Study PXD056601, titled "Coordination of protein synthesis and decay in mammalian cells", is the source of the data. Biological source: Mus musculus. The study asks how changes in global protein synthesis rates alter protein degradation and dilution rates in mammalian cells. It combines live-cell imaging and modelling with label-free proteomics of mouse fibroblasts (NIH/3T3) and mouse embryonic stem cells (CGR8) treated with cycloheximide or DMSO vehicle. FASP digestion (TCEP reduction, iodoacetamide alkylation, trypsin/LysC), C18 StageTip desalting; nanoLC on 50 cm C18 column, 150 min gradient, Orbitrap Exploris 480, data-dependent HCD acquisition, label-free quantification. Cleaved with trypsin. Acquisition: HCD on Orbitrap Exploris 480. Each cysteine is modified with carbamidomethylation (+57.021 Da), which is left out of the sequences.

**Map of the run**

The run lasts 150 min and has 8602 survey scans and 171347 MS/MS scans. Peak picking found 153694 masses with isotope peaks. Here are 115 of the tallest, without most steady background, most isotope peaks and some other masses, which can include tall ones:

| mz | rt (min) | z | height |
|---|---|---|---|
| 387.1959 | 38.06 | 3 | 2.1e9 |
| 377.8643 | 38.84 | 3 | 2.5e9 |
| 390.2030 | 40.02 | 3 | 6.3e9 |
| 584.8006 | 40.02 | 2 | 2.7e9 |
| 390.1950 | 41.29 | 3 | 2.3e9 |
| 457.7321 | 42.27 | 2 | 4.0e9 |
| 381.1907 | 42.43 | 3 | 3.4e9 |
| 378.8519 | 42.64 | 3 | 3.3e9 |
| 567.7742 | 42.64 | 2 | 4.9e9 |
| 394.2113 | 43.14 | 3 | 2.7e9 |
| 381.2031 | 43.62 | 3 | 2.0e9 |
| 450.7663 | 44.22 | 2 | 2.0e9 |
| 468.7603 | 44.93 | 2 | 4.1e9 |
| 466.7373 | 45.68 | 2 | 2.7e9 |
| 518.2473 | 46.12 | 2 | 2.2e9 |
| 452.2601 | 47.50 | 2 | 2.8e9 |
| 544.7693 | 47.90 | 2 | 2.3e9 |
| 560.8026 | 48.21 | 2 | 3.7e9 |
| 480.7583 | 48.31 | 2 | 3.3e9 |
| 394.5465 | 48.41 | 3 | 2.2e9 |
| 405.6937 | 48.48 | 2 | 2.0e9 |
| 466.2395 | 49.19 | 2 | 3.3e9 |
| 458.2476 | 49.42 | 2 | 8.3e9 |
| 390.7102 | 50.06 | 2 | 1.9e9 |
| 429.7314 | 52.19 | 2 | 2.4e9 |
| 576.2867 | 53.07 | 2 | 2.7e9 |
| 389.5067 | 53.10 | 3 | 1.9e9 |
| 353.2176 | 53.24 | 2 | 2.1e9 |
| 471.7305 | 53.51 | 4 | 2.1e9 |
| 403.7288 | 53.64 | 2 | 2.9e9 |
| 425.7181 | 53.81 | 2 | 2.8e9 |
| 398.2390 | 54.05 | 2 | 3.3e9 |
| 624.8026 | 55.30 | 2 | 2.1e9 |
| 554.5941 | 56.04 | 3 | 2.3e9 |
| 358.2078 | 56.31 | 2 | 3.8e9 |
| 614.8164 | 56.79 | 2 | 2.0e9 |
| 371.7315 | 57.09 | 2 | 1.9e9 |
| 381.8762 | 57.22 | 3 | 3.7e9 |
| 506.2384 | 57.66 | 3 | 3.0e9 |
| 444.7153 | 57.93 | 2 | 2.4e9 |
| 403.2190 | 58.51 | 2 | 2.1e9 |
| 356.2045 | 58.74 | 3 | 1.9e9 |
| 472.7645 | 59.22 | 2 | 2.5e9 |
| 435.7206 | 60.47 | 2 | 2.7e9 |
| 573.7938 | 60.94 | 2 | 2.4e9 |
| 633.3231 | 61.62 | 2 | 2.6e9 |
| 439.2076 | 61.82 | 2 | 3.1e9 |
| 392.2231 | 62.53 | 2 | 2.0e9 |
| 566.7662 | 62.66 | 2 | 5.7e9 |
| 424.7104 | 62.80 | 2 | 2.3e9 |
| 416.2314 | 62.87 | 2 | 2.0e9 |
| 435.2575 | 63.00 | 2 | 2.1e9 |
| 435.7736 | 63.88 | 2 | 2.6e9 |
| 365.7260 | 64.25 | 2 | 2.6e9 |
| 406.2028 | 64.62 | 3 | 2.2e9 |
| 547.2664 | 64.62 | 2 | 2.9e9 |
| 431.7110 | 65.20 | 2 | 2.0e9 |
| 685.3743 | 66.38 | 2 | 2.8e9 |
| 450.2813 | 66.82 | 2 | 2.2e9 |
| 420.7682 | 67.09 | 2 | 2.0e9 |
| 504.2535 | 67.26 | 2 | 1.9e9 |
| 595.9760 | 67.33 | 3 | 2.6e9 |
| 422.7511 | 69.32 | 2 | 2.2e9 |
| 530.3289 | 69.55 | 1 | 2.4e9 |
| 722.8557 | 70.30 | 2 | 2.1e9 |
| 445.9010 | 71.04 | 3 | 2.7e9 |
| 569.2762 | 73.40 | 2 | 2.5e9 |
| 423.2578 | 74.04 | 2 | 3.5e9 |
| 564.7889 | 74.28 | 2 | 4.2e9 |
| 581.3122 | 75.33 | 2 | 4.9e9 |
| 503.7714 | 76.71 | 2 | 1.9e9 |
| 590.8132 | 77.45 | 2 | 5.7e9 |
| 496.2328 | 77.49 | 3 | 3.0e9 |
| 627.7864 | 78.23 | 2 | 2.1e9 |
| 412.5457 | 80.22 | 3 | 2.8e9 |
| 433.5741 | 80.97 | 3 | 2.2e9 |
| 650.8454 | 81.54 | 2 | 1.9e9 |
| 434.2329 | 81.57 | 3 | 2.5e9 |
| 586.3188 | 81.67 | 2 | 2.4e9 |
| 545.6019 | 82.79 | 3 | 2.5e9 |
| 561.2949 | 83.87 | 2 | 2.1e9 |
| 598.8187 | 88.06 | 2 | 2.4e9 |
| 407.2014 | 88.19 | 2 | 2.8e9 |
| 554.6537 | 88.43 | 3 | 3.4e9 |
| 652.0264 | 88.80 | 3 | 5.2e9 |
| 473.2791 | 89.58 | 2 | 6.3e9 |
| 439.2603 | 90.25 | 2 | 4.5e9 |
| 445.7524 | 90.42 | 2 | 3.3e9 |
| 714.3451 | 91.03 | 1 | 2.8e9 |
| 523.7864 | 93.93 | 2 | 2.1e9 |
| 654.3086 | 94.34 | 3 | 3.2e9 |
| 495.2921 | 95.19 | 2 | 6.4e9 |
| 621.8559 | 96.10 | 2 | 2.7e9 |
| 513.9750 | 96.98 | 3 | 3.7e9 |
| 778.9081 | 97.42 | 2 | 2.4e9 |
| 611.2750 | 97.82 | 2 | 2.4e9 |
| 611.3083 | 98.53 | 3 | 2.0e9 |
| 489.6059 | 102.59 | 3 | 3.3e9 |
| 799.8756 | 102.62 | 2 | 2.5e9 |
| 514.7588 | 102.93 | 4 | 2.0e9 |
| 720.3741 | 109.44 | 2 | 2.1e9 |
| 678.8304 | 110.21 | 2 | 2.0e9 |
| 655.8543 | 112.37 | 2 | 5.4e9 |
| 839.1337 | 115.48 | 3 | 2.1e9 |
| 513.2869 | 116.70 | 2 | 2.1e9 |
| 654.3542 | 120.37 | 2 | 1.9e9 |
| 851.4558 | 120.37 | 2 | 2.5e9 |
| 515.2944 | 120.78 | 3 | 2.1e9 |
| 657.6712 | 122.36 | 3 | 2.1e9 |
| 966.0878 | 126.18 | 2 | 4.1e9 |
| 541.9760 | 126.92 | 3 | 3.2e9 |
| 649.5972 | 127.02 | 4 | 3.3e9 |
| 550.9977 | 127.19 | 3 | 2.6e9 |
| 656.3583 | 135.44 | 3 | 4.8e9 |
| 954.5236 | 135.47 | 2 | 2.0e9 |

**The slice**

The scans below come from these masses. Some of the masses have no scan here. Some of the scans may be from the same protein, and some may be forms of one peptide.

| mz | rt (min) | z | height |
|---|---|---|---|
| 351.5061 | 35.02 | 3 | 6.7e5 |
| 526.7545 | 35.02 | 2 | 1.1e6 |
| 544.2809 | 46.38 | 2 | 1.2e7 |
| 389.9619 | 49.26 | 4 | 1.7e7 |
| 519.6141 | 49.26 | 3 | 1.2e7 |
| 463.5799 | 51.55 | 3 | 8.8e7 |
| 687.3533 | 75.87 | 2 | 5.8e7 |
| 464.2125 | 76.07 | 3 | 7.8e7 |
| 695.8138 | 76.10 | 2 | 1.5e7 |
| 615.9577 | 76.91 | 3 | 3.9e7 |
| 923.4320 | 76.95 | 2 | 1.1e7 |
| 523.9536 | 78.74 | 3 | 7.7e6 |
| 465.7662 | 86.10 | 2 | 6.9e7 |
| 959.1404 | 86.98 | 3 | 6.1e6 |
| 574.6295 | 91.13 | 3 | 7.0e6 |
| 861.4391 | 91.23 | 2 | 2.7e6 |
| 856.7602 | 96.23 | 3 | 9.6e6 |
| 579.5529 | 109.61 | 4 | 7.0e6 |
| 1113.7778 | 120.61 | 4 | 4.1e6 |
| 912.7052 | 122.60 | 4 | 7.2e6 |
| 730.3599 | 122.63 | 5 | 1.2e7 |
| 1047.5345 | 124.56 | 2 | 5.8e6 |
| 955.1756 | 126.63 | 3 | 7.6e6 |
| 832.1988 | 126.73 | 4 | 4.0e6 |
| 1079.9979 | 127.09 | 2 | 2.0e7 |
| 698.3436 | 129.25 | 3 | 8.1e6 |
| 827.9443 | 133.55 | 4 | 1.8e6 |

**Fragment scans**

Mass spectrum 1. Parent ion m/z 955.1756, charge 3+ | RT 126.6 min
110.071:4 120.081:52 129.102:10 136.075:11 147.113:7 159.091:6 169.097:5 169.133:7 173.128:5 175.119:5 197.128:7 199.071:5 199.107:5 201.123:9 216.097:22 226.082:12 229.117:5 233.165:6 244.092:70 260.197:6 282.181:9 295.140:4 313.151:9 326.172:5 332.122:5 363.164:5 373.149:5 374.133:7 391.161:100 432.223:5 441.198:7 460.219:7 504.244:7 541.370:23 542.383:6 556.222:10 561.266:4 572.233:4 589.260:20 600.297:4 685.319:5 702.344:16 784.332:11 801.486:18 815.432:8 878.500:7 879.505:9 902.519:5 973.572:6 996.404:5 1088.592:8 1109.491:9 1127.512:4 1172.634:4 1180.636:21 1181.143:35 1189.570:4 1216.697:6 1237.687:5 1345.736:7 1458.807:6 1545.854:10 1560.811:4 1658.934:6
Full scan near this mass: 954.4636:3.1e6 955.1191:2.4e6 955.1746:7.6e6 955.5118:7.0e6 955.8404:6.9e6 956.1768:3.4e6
Ions assigned: 120.08 immonium F, 129.10 y1-18, 136.08 immonium Y, 147.11 y1, 169.10 PA internal, 173.13 LS-28 internal, 199.11 PT internal, 201.12 LS internal, 216.10 a2, 226.08 b2-18, 244.09 b2, 260.20 y2, 282.18 PAL internal, 295.14 PTN-18 internal, 313.15 PTN internal, 363.16 a3, 373.15 b3-18, 374.13 b3-17, 391.16 b3, 460.22 PTNF internal, 504.24 b4, 541.37 y5, 589.26 PTNFE internal, 685.32 b6-17, 702.34 b6, 801.49 y7, 973.57 y9, 1088.59 y10, 1180.64 y21^2, 1181.14 y21^2 13C, 1216.70 y11, 1345.74 y12, 1458.81 y13, 1545.85 y14, 1658.93 y15
Sequence: NEFIPTNFEILSLEKDATPYPALIK (prob. 99%)
From: Insulin-degrading enzyme (Ide, Q9JHR7)

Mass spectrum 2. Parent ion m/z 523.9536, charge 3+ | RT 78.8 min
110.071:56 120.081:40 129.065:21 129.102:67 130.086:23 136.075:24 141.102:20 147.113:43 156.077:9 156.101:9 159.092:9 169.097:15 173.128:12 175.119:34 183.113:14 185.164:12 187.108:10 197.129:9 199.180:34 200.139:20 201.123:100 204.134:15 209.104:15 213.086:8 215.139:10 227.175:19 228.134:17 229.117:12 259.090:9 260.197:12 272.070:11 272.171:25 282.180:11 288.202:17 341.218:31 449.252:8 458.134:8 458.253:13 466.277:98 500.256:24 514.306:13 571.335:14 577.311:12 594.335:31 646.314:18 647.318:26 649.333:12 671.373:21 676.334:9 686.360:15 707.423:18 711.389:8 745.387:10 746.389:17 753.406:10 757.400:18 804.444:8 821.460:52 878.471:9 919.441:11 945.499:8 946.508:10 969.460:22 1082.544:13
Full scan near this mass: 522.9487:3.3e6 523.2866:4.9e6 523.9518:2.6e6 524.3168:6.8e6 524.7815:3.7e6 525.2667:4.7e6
Ions assigned: 129.10 y1-18, 130.09 y1-17, 147.11 y1, 201.12 a2, 229.12 b2, 260.20 y2, 647.32 b11-17^2, 671.37 y11^2
Sequence: DIIRQPSEEEIIK (prob. 90%)
From: Astrocytic phosphoprotein PEA-15 (Pea15, Q62048)
Looks chimeric with: LLNIQPPPR (2+, m/z 524.32): 175.12 y1, 227.18 b2, 272.17 y2, 341.22 b3, 466.28 y4, 594.34 y5, 707.42 y6, 821.46 y7

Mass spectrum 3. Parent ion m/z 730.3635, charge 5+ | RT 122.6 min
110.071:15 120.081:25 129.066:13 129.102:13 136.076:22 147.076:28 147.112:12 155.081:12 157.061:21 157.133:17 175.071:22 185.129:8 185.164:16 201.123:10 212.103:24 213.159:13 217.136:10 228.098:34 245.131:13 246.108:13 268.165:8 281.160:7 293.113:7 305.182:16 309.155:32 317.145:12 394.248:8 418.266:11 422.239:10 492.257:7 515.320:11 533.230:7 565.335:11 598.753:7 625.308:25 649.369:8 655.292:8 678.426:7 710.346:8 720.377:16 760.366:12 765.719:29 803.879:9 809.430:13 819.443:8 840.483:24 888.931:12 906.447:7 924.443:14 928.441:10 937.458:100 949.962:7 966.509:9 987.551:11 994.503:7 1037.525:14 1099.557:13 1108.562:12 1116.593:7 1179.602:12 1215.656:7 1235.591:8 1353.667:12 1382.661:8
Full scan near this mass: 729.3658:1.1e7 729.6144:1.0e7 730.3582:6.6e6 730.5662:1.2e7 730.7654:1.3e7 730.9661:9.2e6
Ions assigned: 110.07 immonium H, 120.08 immonium F, 129.10 y1-18, 147.08 a2, 147.11 y1, 155.08 PG internal, 157.06 b2-18, 157.13 AL-28 internal, 175.07 b2, 185.13 AL internal, 201.12 y4-17^2, 212.10 PN internal, 217.14 ML-28 internal, 228.10 b3-18, 245.13 ML internal, 246.11 b3, 268.17 IPG internal, 305.18 y3, 309.16 PPN internal, 317.15 b4, 418.27 y4, 422.24 PPNI internal, 492.26 PGLSH internal, 565.34 y5, 625.31 y16^3, 760.37 y12^2, 765.72 y20^3, 803.88 y13^2, 888.93 y15^2, 937.46 y16^2, 1099.56 y19^2, 1235.59 y10, 1353.67 b14, 1382.66 y11
Sequence: SSAALDVHIGSLSDPPNIPGLSHFCEHMLFLGTK (prob. 90%)
From: Insulin-degrading enzyme (Ide, Q9JHR7)

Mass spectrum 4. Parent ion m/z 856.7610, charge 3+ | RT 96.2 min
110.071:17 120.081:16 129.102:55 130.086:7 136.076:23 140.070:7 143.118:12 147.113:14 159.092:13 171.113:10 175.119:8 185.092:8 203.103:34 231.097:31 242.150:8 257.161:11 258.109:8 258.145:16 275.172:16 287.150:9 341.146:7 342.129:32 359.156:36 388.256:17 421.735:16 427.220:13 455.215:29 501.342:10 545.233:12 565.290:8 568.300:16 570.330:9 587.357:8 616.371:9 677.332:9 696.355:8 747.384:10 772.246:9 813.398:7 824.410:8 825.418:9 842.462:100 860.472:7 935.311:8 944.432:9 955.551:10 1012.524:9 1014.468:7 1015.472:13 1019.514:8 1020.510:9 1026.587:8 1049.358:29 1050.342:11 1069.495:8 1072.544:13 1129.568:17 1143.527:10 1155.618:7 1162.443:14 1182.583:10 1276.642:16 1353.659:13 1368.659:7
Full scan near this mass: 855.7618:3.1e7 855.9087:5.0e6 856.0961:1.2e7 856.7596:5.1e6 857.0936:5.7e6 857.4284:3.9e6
Ions assigned: 129.10 y1-18, 130.09 y1-17, 136.08 immonium Y, 147.11 y1, 159.09 immonium W, 203.10 a2, 231.10 b2, 242.15 IQ internal, 257.16 y2-18, 258.11 EQ internal, 258.15 y2-17, 275.17 y2, 341.15 b3-18, 342.13 b3-17, 359.16 b3, 388.26 y3, 421.74 y7^2, 455.22 IPED internal, 501.34 y4, 545.23 b4, 568.30 PEDII internal, 616.37 y5, 696.36 PEDIIQ internal, 842.46 y7, 955.55 y8, 1012.52 y17^2, 1026.59 y9, 1155.62 y10
Sequence: TEQWYGTQYKQEAIPEDIIQK (prob. 99%)
From: a variant or close relative of Insulin-degrading enzyme (Ide, Q9JHR7)
Looks chimeric with: DMHGDSEYNIMFGPDICGPGTKK (3+, m/z 857.04): 747.38 y7, 860.47 y8, 1049.36 b9, 1072.54 y10, 1129.57 y11, 1162.44 b10, 1276.64 y12

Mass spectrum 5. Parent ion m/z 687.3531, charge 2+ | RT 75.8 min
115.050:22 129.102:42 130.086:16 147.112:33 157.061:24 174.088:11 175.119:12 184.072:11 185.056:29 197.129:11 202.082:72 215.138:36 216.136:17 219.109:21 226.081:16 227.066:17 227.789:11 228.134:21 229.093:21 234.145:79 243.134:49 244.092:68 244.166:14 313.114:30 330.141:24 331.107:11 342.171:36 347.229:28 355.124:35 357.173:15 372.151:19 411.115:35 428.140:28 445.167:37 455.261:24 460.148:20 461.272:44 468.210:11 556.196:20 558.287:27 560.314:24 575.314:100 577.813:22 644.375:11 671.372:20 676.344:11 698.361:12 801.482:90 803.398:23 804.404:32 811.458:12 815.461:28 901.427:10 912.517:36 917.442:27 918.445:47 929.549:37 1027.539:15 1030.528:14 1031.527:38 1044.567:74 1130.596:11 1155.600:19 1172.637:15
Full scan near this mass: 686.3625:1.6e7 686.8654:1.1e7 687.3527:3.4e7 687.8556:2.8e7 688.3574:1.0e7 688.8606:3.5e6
Ions assigned: 129.10 y1-18, 130.09 y1-17, 147.11 y1, 174.09 a2, 184.07 b2-18, 185.06 b2-17, 202.08 b2, 216.14 y2-18, 228.13 LN internal, 229.09 NN internal, 234.15 y2, 244.09 QD internal, 313.11 b3-17, 330.14 b3, 347.23 y3, 372.15 QDQ internal, 428.14 b4-17, 445.17 b4, 455.26 ILNN internal, 461.27 y4, 556.20 b5-17, 558.29 y5-17, 575.31 y5, 577.81 y10-18^2, 671.37 y6-17, 801.48 y7, 912.52 y8-17, 929.55 y8, 1027.54 y9-17, 1044.57 y9, 1155.60 y10-17, 1172.64 y10
Sequence: SNQDQILNNLSK (prob. 99%)
From: Procollagen C-endopeptidase enhancer 1 (Pcolce, Q61398)

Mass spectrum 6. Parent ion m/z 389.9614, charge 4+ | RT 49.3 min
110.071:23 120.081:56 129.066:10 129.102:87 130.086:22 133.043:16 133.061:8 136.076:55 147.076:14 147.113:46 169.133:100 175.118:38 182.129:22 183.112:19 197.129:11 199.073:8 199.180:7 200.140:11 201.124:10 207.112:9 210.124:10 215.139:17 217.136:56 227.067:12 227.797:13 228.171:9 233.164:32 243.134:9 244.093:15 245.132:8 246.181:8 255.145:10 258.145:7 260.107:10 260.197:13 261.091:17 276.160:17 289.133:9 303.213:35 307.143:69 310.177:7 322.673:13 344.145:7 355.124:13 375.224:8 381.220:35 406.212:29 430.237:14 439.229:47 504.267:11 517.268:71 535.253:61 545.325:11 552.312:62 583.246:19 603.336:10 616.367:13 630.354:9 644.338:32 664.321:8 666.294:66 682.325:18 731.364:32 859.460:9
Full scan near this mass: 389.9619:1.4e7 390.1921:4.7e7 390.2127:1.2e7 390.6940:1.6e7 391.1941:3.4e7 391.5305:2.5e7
Ions assigned: 175.12 y1, 215.14 a2, 243.13 b2, 303.21 y2, 322.67 y5^2, 430.24 y7^2, 644.34 y5, 731.36 y6, 859.46 y7
Sequence: IEDQIVKSPEDKR (prob. 90%)
From: Insulin-degrading enzyme (Ide, Q9JHR7)

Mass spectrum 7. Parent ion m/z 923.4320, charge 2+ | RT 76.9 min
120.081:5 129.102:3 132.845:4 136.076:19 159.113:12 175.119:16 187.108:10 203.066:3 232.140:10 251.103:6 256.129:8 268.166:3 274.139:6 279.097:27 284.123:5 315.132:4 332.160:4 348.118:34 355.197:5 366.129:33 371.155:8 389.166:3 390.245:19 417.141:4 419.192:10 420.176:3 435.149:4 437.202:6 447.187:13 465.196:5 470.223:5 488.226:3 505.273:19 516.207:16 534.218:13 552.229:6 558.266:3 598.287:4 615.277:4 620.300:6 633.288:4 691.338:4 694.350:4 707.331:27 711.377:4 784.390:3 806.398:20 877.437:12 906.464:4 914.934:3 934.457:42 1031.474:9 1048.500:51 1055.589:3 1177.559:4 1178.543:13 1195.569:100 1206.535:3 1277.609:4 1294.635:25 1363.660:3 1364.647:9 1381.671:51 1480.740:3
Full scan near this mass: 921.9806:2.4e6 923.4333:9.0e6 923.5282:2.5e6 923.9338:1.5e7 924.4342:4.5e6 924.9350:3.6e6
Ions assigned: 120.08 immonium F, 136.08 immonium Y, 159.11 SV-28 internal, 175.12 y1, 187.11 SV internal, 203.07 DS internal, 251.10 a2, 256.13 SVS-18 internal, 274.14 SVS internal, 279.10 b2, 348.12 b3-18, 366.13 b3, 389.17 DSVS internal, 390.25 y3, 437.20 a4, 447.19 b4-18, 465.20 b4, 505.27 y4, 534.22 b5-18, 552.23 b5, 598.29 y11^2, 620.30 y5, 633.29 b6-18, 691.34 y13^2, 707.33 y6, 784.39 y15^2, 806.40 y7, 877.44 y8, 934.46 y9, 1031.47 y10-17, 1048.50 y10, 1177.56 y11-18, 1178.54 y11-17, 1195.57 y11, 1277.61 y12-17, 1294.64 y12, 1363.66 y13-18, 1364.65 y13-17, 1381.67 y13, 1480.74 y14
Sequence: YDSVSVFNGAVSDDSKR (prob. 99%)
From: Procollagen C-endopeptidase enhancer 1 (Pcolce, Q61398)

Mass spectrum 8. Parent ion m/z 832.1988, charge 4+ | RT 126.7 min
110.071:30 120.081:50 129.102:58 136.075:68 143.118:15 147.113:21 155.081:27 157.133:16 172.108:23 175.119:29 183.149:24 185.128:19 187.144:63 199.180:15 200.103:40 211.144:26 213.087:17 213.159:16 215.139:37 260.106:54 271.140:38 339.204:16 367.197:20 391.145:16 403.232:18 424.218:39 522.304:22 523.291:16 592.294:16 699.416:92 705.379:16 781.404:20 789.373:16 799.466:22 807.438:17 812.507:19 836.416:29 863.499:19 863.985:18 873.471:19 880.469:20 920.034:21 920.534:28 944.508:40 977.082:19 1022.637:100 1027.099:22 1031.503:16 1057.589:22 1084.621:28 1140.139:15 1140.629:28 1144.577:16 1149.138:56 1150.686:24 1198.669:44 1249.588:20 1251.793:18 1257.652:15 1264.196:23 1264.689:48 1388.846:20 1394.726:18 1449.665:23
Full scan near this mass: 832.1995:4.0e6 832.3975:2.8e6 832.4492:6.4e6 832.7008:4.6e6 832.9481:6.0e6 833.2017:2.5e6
Ions assigned: 110.07 immonium H, 157.13 AL-28 internal, 172.11 a2, 175.12 y1, 183.15 PL-28 internal, 185.13 AL internal, 187.14 TL-28 internal, 200.10 b2, 211.14 PL internal, 213.16 LV internal, 215.14 TL internal, 260.11 MQ internal, 271.14 b3, 367.20 b4-17, 391.15 MQM internal, 424.22 b5-17, 522.30 b6-18, 523.29 b6-17, 699.42 y6, 781.40 b8-18, 812.51 y7, 863.50 y15^2, 920.03 y16^2, 920.53 y16^2 13C, 1022.64 y9, 1027.10 y18^2, 1084.62 y19^2, 1140.14 y20-18^2, 1140.63 y20-17^2, 1149.14 y20^2, 1198.67 y21^2, 1251.79 y11, 1257.65 b23^2, 1264.20 y22^2, 1264.69 y22^2 13C, 1388.85 y12
Sequence: QAALGVMQMVEDTLIEHAHTKPLLPSQLVR (prob. 99%)
From: Insulin-degrading enzyme (Ide, Q9JHR7)

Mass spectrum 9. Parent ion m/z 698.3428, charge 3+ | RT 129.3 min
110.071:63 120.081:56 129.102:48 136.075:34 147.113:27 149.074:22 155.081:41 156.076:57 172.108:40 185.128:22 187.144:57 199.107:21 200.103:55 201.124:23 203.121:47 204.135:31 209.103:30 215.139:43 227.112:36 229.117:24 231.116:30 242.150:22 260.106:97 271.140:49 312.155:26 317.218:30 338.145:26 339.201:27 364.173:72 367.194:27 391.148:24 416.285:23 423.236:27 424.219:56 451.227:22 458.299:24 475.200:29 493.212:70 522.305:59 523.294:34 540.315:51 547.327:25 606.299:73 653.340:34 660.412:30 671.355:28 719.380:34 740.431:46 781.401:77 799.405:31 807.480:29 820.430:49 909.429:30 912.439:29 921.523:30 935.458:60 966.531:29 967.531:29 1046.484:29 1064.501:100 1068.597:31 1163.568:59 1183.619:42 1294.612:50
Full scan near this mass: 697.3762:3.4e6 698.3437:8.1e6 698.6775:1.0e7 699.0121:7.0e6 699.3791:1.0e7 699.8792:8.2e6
Ions assigned: 110.07 immonium H, 156.08 y1, 172.11 a2, 185.13 AL internal, 187.14 TL-28 internal, 200.10 b2, 201.12 VE-28 internal, 203.12 VM-28 internal, 209.10 y2-18, 215.14 TL internal, 227.11 y2, 229.12 VE internal, 231.12 VM internal, 242.15 ALG internal, 260.11 MQ internal, 271.14 b3, 338.15 EHA internal, 364.17 y3, 367.19 b4-17, 391.15 MQM internal, 423.24 b5-18, 424.22 b5-17, 451.23 IEHA internal, 475.20 y4-18, 493.21 y4, 522.31 b6-18, 540.32 b6, 606.30 y5, 653.34 b7-18, 671.36 b7, 719.38 y6, 781.40 b8-18, 799.41 b8, 820.43 y7, 912.44 b9-18, 935.46 y8, 1046.48 y9-18, 1064.50 y9, 1163.57 y10, 1294.61 y11
Sequence: QAALGVMQMVEDTLIEHAH (prob. 99%)
From: Insulin-degrading enzyme (Ide, Q9JHR7)

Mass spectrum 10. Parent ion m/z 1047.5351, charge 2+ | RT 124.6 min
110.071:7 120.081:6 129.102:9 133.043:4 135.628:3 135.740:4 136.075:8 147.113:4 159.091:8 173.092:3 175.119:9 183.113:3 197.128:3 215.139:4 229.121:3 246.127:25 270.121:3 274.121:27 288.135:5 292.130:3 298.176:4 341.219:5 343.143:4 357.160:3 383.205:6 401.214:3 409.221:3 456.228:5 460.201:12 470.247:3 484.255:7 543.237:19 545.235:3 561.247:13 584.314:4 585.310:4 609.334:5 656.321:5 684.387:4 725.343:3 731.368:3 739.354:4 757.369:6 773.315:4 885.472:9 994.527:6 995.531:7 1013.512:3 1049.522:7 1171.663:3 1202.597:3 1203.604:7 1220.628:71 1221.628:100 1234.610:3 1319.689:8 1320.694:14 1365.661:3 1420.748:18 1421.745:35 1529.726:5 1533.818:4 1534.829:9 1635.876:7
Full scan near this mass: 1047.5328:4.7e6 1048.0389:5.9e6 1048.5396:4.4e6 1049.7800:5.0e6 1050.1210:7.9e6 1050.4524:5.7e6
Ions assigned: 120.08 immonium F, 133.04 a1, 159.09 immonium W, 175.12 y1, 197.13 VP internal, 215.14 TI internal, 246.13 a2, 270.12 WT-18 internal, 274.12 b2, 288.14 WT internal, 298.18 TVP internal, 383.21 IWT-18 internal, 401.21 IWT internal, 409.22 y3, 460.20 b3, 543.24 b4-18, 561.25 b4, 609.33 y5, 656.32 b5-18, 757.37 b6-18, 994.53 y9, 995.53 y9 13C, 1202.60 y11-18, 1203.60 y11-17, 1220.63 y11, 1221.63 y11 13C, 1319.69 y12, 1420.75 y13, 1533.82 y14
Sequence: CIWTITVPEGQTVSLSFR (prob. 99%)
From: Procollagen C-endopeptidase enhancer 1 (Pcolce, Q61398)

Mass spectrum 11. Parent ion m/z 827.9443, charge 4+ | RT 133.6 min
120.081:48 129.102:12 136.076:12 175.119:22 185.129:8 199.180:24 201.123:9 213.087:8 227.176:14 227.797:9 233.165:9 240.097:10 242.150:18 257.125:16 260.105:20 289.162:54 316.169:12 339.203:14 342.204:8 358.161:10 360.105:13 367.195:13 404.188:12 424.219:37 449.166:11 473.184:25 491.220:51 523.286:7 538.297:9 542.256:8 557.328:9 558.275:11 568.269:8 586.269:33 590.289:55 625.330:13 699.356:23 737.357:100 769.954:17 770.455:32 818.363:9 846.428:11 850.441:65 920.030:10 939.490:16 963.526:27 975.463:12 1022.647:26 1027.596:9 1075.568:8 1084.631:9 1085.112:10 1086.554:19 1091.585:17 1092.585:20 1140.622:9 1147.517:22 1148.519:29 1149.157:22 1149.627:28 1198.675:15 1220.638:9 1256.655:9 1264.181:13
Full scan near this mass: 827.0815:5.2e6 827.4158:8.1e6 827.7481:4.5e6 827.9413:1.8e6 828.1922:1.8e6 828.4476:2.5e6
Compared with scan 8, the neutral mass is about 17.02 Da lighter. Shared peaks include that scan's y1, y9, y16^2, y19^2, y21^2 and y22^2.
Ions assigned: 175.12 y1, 339.20 a4, 367.20 b4, 424.22 b5, 523.29 b6, 920.03 y16^2, 1022.65 y9, 1084.63 y19^2, 1140.62 y20-17^2, 1198.68 y21^2, 1264.18 y22^2
Sequence: (-17.03)-QAALGVMQMVEDTLIEHAHTKPLLPSQLVR (prob. 90%)
From: Insulin-degrading enzyme (Ide, Q9JHR7)
Looks chimeric with: ILDDEIFEGDIQQLLFVSDNR (3+, m/z 827.08): 227.18 b2, 289.16 y2, 342.20 b3, 404.19 y3, 491.22 y4, 586.27 b5, 590.29 y5, 699.36 b6, 737.36 y6, 846.43 b7, 850.44 y7, 963.53 y8, 975.46 b8, 1091.59 y9, 1147.52 b10

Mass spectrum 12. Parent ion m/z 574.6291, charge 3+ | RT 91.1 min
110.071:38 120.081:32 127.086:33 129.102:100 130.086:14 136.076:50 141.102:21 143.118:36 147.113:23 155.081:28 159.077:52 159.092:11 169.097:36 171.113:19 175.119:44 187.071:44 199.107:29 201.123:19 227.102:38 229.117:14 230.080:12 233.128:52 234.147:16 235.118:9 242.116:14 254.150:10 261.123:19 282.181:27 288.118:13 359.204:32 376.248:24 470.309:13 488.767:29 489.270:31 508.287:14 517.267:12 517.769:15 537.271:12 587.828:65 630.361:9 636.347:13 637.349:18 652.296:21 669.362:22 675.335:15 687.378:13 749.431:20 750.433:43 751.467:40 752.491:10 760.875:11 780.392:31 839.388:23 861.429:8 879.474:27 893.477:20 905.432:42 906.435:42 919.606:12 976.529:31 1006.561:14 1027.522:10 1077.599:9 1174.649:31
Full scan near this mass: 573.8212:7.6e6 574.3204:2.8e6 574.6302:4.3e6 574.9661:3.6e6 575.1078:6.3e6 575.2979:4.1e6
Ions assigned: 129.10 y1-18, 130.09 y1-17, 136.08 immonium Y, 147.11 y1, 159.08 a2, 187.07 b2, 234.15 y2, 282.18 PAL internal, 288.12 b3, 537.27 y5, 587.83 y11^2, 652.30 y6, 669.36 y12^2, 780.39 y7, 893.48 y8, 1006.56 y9, 1077.60 y10, 1174.65 y11
Sequence: DATPYPALIKDTAMSK (prob. 99%)
From: Insulin-degrading enzyme (Ide, Q9JHR7)

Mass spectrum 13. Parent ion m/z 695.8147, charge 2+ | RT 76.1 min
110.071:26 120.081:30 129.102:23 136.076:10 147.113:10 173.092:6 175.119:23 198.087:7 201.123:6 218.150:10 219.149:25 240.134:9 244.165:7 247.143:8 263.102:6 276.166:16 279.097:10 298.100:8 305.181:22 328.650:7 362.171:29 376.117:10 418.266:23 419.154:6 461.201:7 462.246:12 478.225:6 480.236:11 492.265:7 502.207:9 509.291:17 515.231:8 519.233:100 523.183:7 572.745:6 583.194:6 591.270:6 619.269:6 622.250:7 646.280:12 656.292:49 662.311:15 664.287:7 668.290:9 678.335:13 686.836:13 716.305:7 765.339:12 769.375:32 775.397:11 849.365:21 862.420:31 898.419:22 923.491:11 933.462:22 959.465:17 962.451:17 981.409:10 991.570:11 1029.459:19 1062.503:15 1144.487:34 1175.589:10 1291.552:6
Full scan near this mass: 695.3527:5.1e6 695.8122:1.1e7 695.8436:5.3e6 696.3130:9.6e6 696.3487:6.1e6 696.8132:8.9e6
Ions assigned: 110.07 immonium H, 120.08 immonium F, 175.12 y1, 219.15 a2, 247.14 b2, 263.10 FD internal, 328.65 y5^2, 362.17 b3, 376.12 DME internal, 502.21 y4-17, 515.23 y8^2, 519.23 y4, 523.18 FDME internal, 572.75 y9^2, 622.25 b5, 646.28 y10^2, 656.29 y5, 769.38 y6, 898.42 y7, 1029.46 y8, 1144.49 y9, 1291.55 y10
Sequence: VFDMELHPSCR (prob. 99%)
From: Procollagen C-endopeptidase enhancer 1 (Pcolce, Q61398)
Looks chimeric with: QSLEASLAETEGR (2+, m/z 695.84): 591.27 y5, 662.31 y6, 775.40 y7, 862.42 y8, 933.46 y9, 1062.50 y10, 1175.59 y11

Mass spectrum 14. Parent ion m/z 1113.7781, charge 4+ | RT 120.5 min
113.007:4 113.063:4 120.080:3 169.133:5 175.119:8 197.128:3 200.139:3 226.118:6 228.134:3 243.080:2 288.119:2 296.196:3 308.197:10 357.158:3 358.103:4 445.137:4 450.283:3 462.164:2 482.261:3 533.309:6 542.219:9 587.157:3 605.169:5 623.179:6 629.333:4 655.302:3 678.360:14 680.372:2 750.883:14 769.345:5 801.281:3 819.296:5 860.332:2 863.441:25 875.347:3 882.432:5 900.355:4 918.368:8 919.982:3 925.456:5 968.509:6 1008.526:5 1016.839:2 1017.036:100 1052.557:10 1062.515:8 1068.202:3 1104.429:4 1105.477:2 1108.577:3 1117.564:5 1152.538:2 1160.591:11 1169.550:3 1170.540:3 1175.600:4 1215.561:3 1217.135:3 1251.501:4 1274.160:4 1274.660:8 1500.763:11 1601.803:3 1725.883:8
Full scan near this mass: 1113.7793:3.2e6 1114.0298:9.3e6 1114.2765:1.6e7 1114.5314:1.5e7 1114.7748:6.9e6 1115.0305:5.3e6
Ions assigned: 120.08 immonium F, 169.13 PV-28 internal, 175.12 y1, 197.13 PV internal, 200.14 IN-28 internal, 226.12 PQ internal, 228.13 IN internal, 243.08 b2-18, 288.12 SEA internal, 296.20 PVV internal, 308.20 PPL internal, 357.16 CPV internal, 358.10 b3-18, 445.14 b4-18, 450.28 y3, 482.26 PVVGE internal, 533.31 PPLPQ internal, 542.22 PSQND internal, 605.17 b5-18, 623.18 b5, 629.33 PVVGEF internal, 655.30 PSQNDI internal, 678.36 y17^3, 680.37 y5, 750.88 y12^2, 819.30 b7, 863.44 y14^2, 900.36 b8-18, 918.37 b8, 919.98 y15^2, 925.46 y7, 968.51 y16^2, 1008.53 y17-17^2, 1017.04 y17^2, 1052.56 y18^2, 1062.52 y8, 1104.43 b10, 1160.59 y20^2, 1175.60 y9, 1217.14 y21^2, 1251.50 b11, 1274.16 y22^2, 1274.66 y10, 1500.76 y12, 1725.88 y14
Sequence: EMDSCPVVGEFPSQNDINLSEAPPLPQPEVIHNMTEFKR (prob. 99%)
From: Insulin-degrading enzyme (Ide, Q9JHR7)

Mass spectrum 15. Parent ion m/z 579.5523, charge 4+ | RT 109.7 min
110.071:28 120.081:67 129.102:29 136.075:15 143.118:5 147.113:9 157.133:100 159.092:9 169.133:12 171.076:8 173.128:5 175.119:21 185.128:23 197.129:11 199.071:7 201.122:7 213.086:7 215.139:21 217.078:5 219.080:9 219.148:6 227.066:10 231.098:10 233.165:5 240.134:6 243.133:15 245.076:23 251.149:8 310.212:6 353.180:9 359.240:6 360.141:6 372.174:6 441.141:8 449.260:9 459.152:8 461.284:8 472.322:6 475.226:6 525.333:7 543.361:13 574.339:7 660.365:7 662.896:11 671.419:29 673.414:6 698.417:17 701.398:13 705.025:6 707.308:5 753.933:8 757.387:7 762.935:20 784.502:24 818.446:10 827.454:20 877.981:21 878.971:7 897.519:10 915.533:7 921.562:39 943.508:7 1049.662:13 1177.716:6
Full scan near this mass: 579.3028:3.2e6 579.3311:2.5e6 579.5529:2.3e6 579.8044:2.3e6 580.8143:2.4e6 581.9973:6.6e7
Ions assigned: 110.07 immonium H, 120.08 immonium F, 157.13 a2, 175.12 y1, 185.13 b2, 213.09 TE-18 internal, 215.14 IE-28 internal, 227.07 ED-18 internal, 231.10 TE internal, 243.13 IE internal, 245.08 ED internal, 251.15 HI internal, 359.24 y3, 360.14 TEE internal, 461.28 y8^2, 472.32 y4, 525.33 y9^2, 543.36 y5, 662.90 y11^2, 671.42 y6, 698.42 y12^2, 753.93 y13-18^2, 762.94 y13^2, 784.50 y7, 818.45 y14-18^2, 827.45 y14^2, 877.98 y15^2, 921.56 y8, 943.51 y16^2, 1049.66 y9, 1177.72 y10
Sequence: AIEDMTEEAFQKHIQALAIR selected as M+1 (prob. 99%)
From: Insulin-degrading enzyme (Ide, Q9JHR7)

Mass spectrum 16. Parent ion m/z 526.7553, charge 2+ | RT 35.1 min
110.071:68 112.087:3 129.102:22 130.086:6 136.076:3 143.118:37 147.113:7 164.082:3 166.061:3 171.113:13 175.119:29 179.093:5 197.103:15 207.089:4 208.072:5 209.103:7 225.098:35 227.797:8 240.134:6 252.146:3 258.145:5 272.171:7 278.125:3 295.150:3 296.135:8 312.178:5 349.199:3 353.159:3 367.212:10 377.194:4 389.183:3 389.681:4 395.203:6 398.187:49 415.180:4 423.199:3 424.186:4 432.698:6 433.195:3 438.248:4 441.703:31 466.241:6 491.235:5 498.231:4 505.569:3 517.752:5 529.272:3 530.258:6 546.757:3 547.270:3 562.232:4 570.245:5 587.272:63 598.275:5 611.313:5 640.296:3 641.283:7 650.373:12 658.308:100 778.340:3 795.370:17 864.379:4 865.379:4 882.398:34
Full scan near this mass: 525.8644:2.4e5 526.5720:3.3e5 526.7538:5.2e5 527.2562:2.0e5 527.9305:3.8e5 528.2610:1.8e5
Ions assigned: 110.07 immonium H, 112.09 immonium R-17, 143.12 a2, 171.11 b2, 175.12 y1, 197.10 SH-28 internal, 207.09 SH-18 internal, 209.10 HA internal, 225.10 SH internal, 240.13 b3-18, 258.15 b3, 278.13 SHA-18 internal, 295.15 y2-17, 296.14 SHA internal, 312.18 y2, 353.16 SHAG internal, 367.21 a4, 377.19 b4-18, 389.18 y7-18^2, 395.20 b4, 398.19 y7^2, 432.70 y8-18^2, 433.20 y8-17^2, 438.25 a5, 441.70 y8^2, 466.24 b5, 491.24 y9^2, 517.75 precursor-18^2, 570.25 y5-17, 587.27 y5, 640.30 y6-18, 641.28 y6-17, 658.31 y6, 778.34 y7-17, 795.37 y7, 865.38 y8-17, 882.40 y8
Sequence: AVSHAGSMHR (prob. 99%)
From: Nck-associated protein 1 (Nckap1, P28660)

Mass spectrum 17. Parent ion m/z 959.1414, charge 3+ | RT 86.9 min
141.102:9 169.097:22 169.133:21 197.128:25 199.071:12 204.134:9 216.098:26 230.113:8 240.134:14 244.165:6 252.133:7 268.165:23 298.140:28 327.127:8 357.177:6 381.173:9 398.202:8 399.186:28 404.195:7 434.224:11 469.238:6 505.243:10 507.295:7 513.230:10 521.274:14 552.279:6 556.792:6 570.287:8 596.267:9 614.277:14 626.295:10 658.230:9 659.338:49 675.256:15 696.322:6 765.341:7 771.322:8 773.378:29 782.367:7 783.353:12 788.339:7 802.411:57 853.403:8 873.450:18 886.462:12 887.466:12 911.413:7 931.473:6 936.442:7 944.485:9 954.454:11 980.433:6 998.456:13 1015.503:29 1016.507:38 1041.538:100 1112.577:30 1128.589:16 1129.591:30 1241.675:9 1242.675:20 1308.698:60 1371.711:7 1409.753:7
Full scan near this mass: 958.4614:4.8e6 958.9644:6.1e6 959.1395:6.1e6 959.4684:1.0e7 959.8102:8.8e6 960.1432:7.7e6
Ions assigned: 141.10 PA-28 internal, 169.10 PA internal, 169.13 PV-28 internal, 197.13 PV internal, 199.07 b2-17, 216.10 b2, 230.11 TQ internal, 240.13 APA internal, 244.17 y2, 268.17 PVA internal, 298.14 PAE internal, 357.18 SPAT internal, 398.20 PATQ internal, 399.19 PAET internal, 404.20 y3, 469.24 PATQA internal, 505.24 y4, 507.30 PVAPAA internal, 513.23 b5, 521.27 y10^2, 556.79 y11^2, 570.29 PATQAT internal, 596.27 b6-18, 614.28 b6, 802.41 y7, 873.45 y8, 911.41 b9, 944.49 y9, 980.43 b10-18, 1041.54 y10, 1112.58 y11, 1308.70 y13, 1409.75 y14
Sequence: SQPAETPEASPATQATPVAPAAPSITCPK (prob. 98%)
From: Procollagen C-endopeptidase enhancer 1 (Pcolce, Q61398)
Looks chimeric with: DTQSNELIEINPQTEGK (2+, m/z 958.46): 204.13 y2, 434.22 y4, 659.34 y6, 675.26 b6, 773.38 y7, 788.34 b7, 886.46 y8, 1015.50 y9, 1128.59 y10, 1241.68 y11

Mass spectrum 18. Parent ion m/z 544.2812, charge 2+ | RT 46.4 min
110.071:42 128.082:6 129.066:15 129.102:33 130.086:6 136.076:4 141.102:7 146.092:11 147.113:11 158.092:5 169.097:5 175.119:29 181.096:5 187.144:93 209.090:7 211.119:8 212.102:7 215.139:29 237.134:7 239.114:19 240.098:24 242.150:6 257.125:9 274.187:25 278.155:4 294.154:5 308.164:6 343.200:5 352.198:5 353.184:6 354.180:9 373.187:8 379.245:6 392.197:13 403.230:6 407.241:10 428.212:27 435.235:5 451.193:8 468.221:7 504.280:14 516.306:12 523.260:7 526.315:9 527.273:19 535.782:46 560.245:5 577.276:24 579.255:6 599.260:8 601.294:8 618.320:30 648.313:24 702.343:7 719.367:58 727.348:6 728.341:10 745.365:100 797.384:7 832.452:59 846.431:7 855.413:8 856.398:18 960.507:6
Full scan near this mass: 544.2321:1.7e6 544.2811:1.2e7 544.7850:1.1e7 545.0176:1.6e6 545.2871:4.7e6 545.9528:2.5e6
Ions assigned: 129.10 y1-18, 130.09 y1-17, 147.11 y1, 187.14 a2, 215.14 b2, 257.13 AGQ internal, 278.16 y2, 343.20 b3, 354.18 QPAG internal, 373.19 y7^2, 392.20 y3, 468.22 PAGQN internal, 560.25 y5-17, 577.28 y5, 599.26 PAGQNM internal, 648.31 y6, 728.34 y7-17, 745.37 y7, 856.40 y8-17
Sequence: TLQPAGQNMK (prob. 99%)
From: Chromatin assembly factor 1 subunit B (Chaf1b, Q9D0N7)

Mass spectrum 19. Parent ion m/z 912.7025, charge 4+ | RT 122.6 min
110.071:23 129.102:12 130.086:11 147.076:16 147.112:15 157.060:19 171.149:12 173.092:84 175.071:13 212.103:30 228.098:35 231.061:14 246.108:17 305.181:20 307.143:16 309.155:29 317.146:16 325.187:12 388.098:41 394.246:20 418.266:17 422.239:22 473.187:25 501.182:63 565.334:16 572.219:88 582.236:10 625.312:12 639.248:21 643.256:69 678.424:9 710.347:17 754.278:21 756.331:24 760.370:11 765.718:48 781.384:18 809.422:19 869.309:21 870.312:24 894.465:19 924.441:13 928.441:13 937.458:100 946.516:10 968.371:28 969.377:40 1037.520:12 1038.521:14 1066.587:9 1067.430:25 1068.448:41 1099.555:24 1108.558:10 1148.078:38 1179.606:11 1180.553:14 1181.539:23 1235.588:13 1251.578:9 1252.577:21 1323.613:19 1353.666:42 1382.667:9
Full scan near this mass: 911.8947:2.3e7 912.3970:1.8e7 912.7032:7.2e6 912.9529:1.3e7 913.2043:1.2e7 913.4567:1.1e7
Same neutral mass as scan 3, in a different charge state and at about the same time. The peaks in common include that scan's y5, y10, y11, y12^2, y16^2, y16^3, y19^2 and y20^3.
Ions assigned: 110.07 immonium H, 129.10 y1-18, 130.09 y1-17, 147.08 a2, 147.11 y1, 157.06 b2-18, 175.07 b2, 228.10 b3-18, 246.11 b3, 305.18 y3, 309.16 PPN internal, 317.15 b4, 325.19 PNI internal, 418.27 y4, 422.24 PPNI internal, 565.33 y5, 625.31 y16^3, 678.42 y6, 760.37 y12^2, 765.72 y20^3, 781.38 b8, 894.47 b9, 937.46 y16^2, 946.52 y8, 1038.52 b11, 1099.56 y19^2, 1148.08 y20^2, 1235.59 y10, 1353.67 b14, 1382.67 y11
Sequence: SSAALDVHIGSLSDPPNIPGLSHFCEHMLFLGTK (prob. 99%)
From: Insulin-degrading enzyme (Ide, Q9JHR7)

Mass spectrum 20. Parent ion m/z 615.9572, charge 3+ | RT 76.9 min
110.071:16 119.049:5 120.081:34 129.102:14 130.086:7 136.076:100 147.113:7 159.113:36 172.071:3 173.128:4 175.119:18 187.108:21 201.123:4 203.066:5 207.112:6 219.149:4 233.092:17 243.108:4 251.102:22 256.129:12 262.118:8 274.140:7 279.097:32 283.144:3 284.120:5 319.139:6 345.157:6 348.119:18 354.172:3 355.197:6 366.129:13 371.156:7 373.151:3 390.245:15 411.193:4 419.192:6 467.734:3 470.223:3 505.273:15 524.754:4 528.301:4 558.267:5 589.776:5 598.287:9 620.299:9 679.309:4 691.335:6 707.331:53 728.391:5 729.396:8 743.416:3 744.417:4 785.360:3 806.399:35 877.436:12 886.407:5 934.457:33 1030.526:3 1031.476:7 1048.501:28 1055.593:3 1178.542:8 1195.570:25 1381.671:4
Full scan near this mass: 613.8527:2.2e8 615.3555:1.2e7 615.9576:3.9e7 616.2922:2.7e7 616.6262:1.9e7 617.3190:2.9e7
The same neutral mass as scan 7, at another charge and at about the same time. Recurring here: scan 7's y7, y8, y9, y10, y11, y11^2, y13 and y13^2.
Ions assigned: 120.08 immonium F, 136.08 immonium Y, 159.11 SV-28 internal, 172.07 NG internal, 175.12 y1, 187.11 SV internal, 203.07 DS internal, 243.11 NGA internal, 251.10 a2, 256.13 SVS-18 internal, 262.12 FN internal, 274.14 SVS internal, 279.10 b2, 319.14 FNG internal, 348.12 b3-18, 354.17 y6^2, 366.13 b3, 390.25 y3, 467.73 y9^2, 505.27 y4, 524.75 y10^2, 589.78 y11-17^2, 598.29 y11^2, 620.30 y5, 691.34 y13^2, 707.33 y6, 806.40 y7, 877.44 y8, 934.46 y9, 1031.48 y10-17, 1048.50 y10, 1178.54 y11-17, 1195.57 y11, 1381.67 y13
Sequence: YDSVSVFNGAVSDDSKR (prob. 99%)
From: Procollagen C-endopeptidase enhancer 1 (Pcolce, Q61398)

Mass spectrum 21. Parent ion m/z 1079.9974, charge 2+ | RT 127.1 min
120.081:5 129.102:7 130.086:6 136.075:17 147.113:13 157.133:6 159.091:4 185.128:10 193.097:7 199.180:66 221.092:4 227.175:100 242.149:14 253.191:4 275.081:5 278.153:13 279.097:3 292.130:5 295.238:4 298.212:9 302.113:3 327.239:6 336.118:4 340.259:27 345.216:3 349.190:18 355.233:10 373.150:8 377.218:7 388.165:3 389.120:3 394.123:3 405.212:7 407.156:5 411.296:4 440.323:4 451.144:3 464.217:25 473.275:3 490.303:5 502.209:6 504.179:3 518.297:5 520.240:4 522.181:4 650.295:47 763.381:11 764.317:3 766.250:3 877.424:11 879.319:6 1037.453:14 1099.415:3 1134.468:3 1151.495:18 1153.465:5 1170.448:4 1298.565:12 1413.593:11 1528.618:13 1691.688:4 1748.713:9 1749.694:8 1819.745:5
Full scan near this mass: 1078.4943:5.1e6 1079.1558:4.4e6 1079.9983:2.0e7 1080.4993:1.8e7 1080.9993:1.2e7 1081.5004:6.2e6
Ions assigned: 120.08 immonium F, 129.10 y1-18, 130.09 y1-17, 136.08 immonium Y, 147.11 y1, 157.13 LA-28 internal, 159.09 immonium W, 185.13 LA internal, 193.10 GY-28 internal, 199.18 a2, 221.09 GY internal, 227.18 b2, 242.15 LAG internal, 275.08 NC internal, 278.15 y2, 279.10 YD internal, 292.13 AGY internal, 298.21 LLA internal, 302.11 WD internal, 336.12 GYD internal, 340.26 b3, 349.19 y3, 355.23 LLAG internal, 373.15 WDA internal, 388.17 CNI internal, 394.12 YDD internal, 405.21 LAGY internal, 407.16 AGYD internal, 411.30 b4, 451.14 GYDD internal, 464.22 y4, 502.21 NCNI internal, 650.30 y5, 763.38 y6, 877.42 y7, 1037.45 y8, 1134.47 y9-17, 1151.50 y9, 1298.57 y10, 1413.59 y11, 1528.62 y12, 1691.69 y13, 1748.71 y14, 1819.75 y15
Sequence: LLLAGYDDFNCNIWDAMK (prob. 99%)
From: Guanine nucleotide-binding protein G(I)/G(S)/G(T) subunit beta-2 (Gnb2, P62880)

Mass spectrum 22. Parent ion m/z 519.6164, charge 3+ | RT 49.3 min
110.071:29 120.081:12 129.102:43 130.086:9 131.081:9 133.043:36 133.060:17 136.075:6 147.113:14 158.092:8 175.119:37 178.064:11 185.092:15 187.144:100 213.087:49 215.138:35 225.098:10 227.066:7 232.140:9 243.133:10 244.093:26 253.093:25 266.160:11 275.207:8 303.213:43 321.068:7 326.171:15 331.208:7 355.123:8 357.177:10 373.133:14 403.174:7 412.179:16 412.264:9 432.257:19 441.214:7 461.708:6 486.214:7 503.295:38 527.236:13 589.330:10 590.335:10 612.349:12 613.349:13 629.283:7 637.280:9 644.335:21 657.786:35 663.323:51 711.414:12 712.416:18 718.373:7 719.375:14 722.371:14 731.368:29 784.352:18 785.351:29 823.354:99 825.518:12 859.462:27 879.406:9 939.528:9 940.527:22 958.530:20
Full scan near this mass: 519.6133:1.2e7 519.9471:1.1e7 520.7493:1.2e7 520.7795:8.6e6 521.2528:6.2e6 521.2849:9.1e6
Same neutral mass as scan 6, in a different charge state and at about the same time. Recurring here: scan 6's b2, y1, y2, y5, y6 and y7.
Ions assigned: 158.09 y1-17, 175.12 y1, 215.14 a2, 243.13 b2, 303.21 y2, 355.12 EDQ-18 internal, 357.18 DQI internal, 373.13 EDQ internal, 486.21 b4, 644.34 y5, 722.37 y12^2, 731.37 y6, 859.46 y7, 940.53 y8-18, 958.53 y8
Sequence: IEDQIVKSPEDKR (prob. 90%)
From: Insulin-degrading enzyme (Ide, Q9JHR7)

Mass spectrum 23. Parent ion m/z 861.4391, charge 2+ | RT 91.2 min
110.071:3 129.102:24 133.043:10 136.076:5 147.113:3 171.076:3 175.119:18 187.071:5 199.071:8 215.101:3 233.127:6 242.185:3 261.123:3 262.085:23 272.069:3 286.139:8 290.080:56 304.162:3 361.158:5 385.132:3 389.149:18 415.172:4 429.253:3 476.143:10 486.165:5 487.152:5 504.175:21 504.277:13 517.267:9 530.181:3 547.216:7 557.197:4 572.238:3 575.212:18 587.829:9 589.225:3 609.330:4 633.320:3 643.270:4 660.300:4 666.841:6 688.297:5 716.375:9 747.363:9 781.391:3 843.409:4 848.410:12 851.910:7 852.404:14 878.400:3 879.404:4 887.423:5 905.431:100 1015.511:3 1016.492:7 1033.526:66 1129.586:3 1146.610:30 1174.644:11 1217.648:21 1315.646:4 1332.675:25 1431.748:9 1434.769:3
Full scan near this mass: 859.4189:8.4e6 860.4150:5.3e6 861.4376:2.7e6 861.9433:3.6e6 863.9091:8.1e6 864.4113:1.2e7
Same neutral mass as scan 12, at another charge and at about the same time. The peaks in common include that scan's b2, y1, y11 and y11^2.
Ions assigned: 129.10 y1-18, 136.08 immonium Y, 147.11 y1, 187.07 b2, 587.83 y11^2, 1174.64 y11, 1434.77 y13
Sequence: DATPYPALIKDTAMSK (prob. 90%)
From: Insulin-degrading enzyme (Ide, Q9JHR7)

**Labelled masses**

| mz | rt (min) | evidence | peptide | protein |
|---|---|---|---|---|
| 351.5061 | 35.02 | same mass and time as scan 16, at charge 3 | AVSHAGSMHR | Nckap1 |
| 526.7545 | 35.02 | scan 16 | AVSHAGSMHR | Nckap1 |
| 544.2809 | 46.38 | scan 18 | TLQPAGQNMK | Chaf1b |
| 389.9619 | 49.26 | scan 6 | IEDQIVKSPEDKR | Ide |
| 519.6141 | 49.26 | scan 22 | IEDQIVKSPEDKR | Ide |
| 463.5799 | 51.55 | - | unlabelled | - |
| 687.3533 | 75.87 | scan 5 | SNQDQILNNLSK | Pcolce |
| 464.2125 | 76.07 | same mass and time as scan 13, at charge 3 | VFDMELHPSCR | Pcolce |
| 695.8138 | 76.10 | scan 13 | VFDMELHPSCR | Pcolce |
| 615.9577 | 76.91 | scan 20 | YDSVSVFNGAVSDDSKR | Pcolce |
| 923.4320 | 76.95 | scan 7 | YDSVSVFNGAVSDDSKR | Pcolce |
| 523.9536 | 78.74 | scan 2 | DIIRQPSEEEIIK | Pea15 |
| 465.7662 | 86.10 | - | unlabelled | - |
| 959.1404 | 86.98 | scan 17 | SQPAETPEASPATQATPVAPAAPSITCPK | Pcolce |
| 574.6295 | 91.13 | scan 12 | DATPYPALIKDTAMSK | Ide |
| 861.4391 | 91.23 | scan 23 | DATPYPALIKDTAMSK | Ide |
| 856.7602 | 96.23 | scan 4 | TEQWYGTQYKQEAIPEDIIQK | a variant or close relative of Ide |
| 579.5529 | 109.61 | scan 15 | AIEDMTEEAFQKHIQALAIR selected as M+1 | Ide |
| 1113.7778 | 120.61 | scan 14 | EMDSCPVVGEFPSQNDINLSEAPPLPQPEVIHNMTEFKR | Ide |
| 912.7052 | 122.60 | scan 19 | SSAALDVHIGSLSDPPNIPGLSHFCEHMLFLGTK | Ide |
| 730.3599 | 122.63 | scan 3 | SSAALDVHIGSLSDPPNIPGLSHFCEHMLFLGTK | Ide |
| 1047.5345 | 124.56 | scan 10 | CIWTITVPEGQTVSLSFR | Pcolce |
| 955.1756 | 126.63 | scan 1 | NEFIPTNFEILSLEKDATPYPALIK | Ide |
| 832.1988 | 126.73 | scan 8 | QAALGVMQMVEDTLIEHAHTKPLLPSQLVR | Ide |
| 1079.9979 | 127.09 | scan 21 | LLLAGYDDFNCNIWDAMK | Gnb2 |
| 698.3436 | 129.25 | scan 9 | QAALGVMQMVEDTLIEHAH | Ide |
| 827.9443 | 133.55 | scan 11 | (-17.03)-QAALGVMQMVEDTLIEHAHTKPLLPSQLVR | Ide |

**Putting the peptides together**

- Scans 1, 3, 4, 6, 8, 9, 11, 12, 14, 15, 19, 22 and 23: 9 peptides of Insulin-degrading enzyme (Ide, Q9JHR7) or of its close relatives.
- Scans 5, 7, 10, 13, 17 and 20: 5 peptides of Procollagen C-endopeptidase enhancer 1 (Pcolce, Q61398). These scans cover residues 62-90, 214-230, 315-343 and 446-457 of its 468 residues.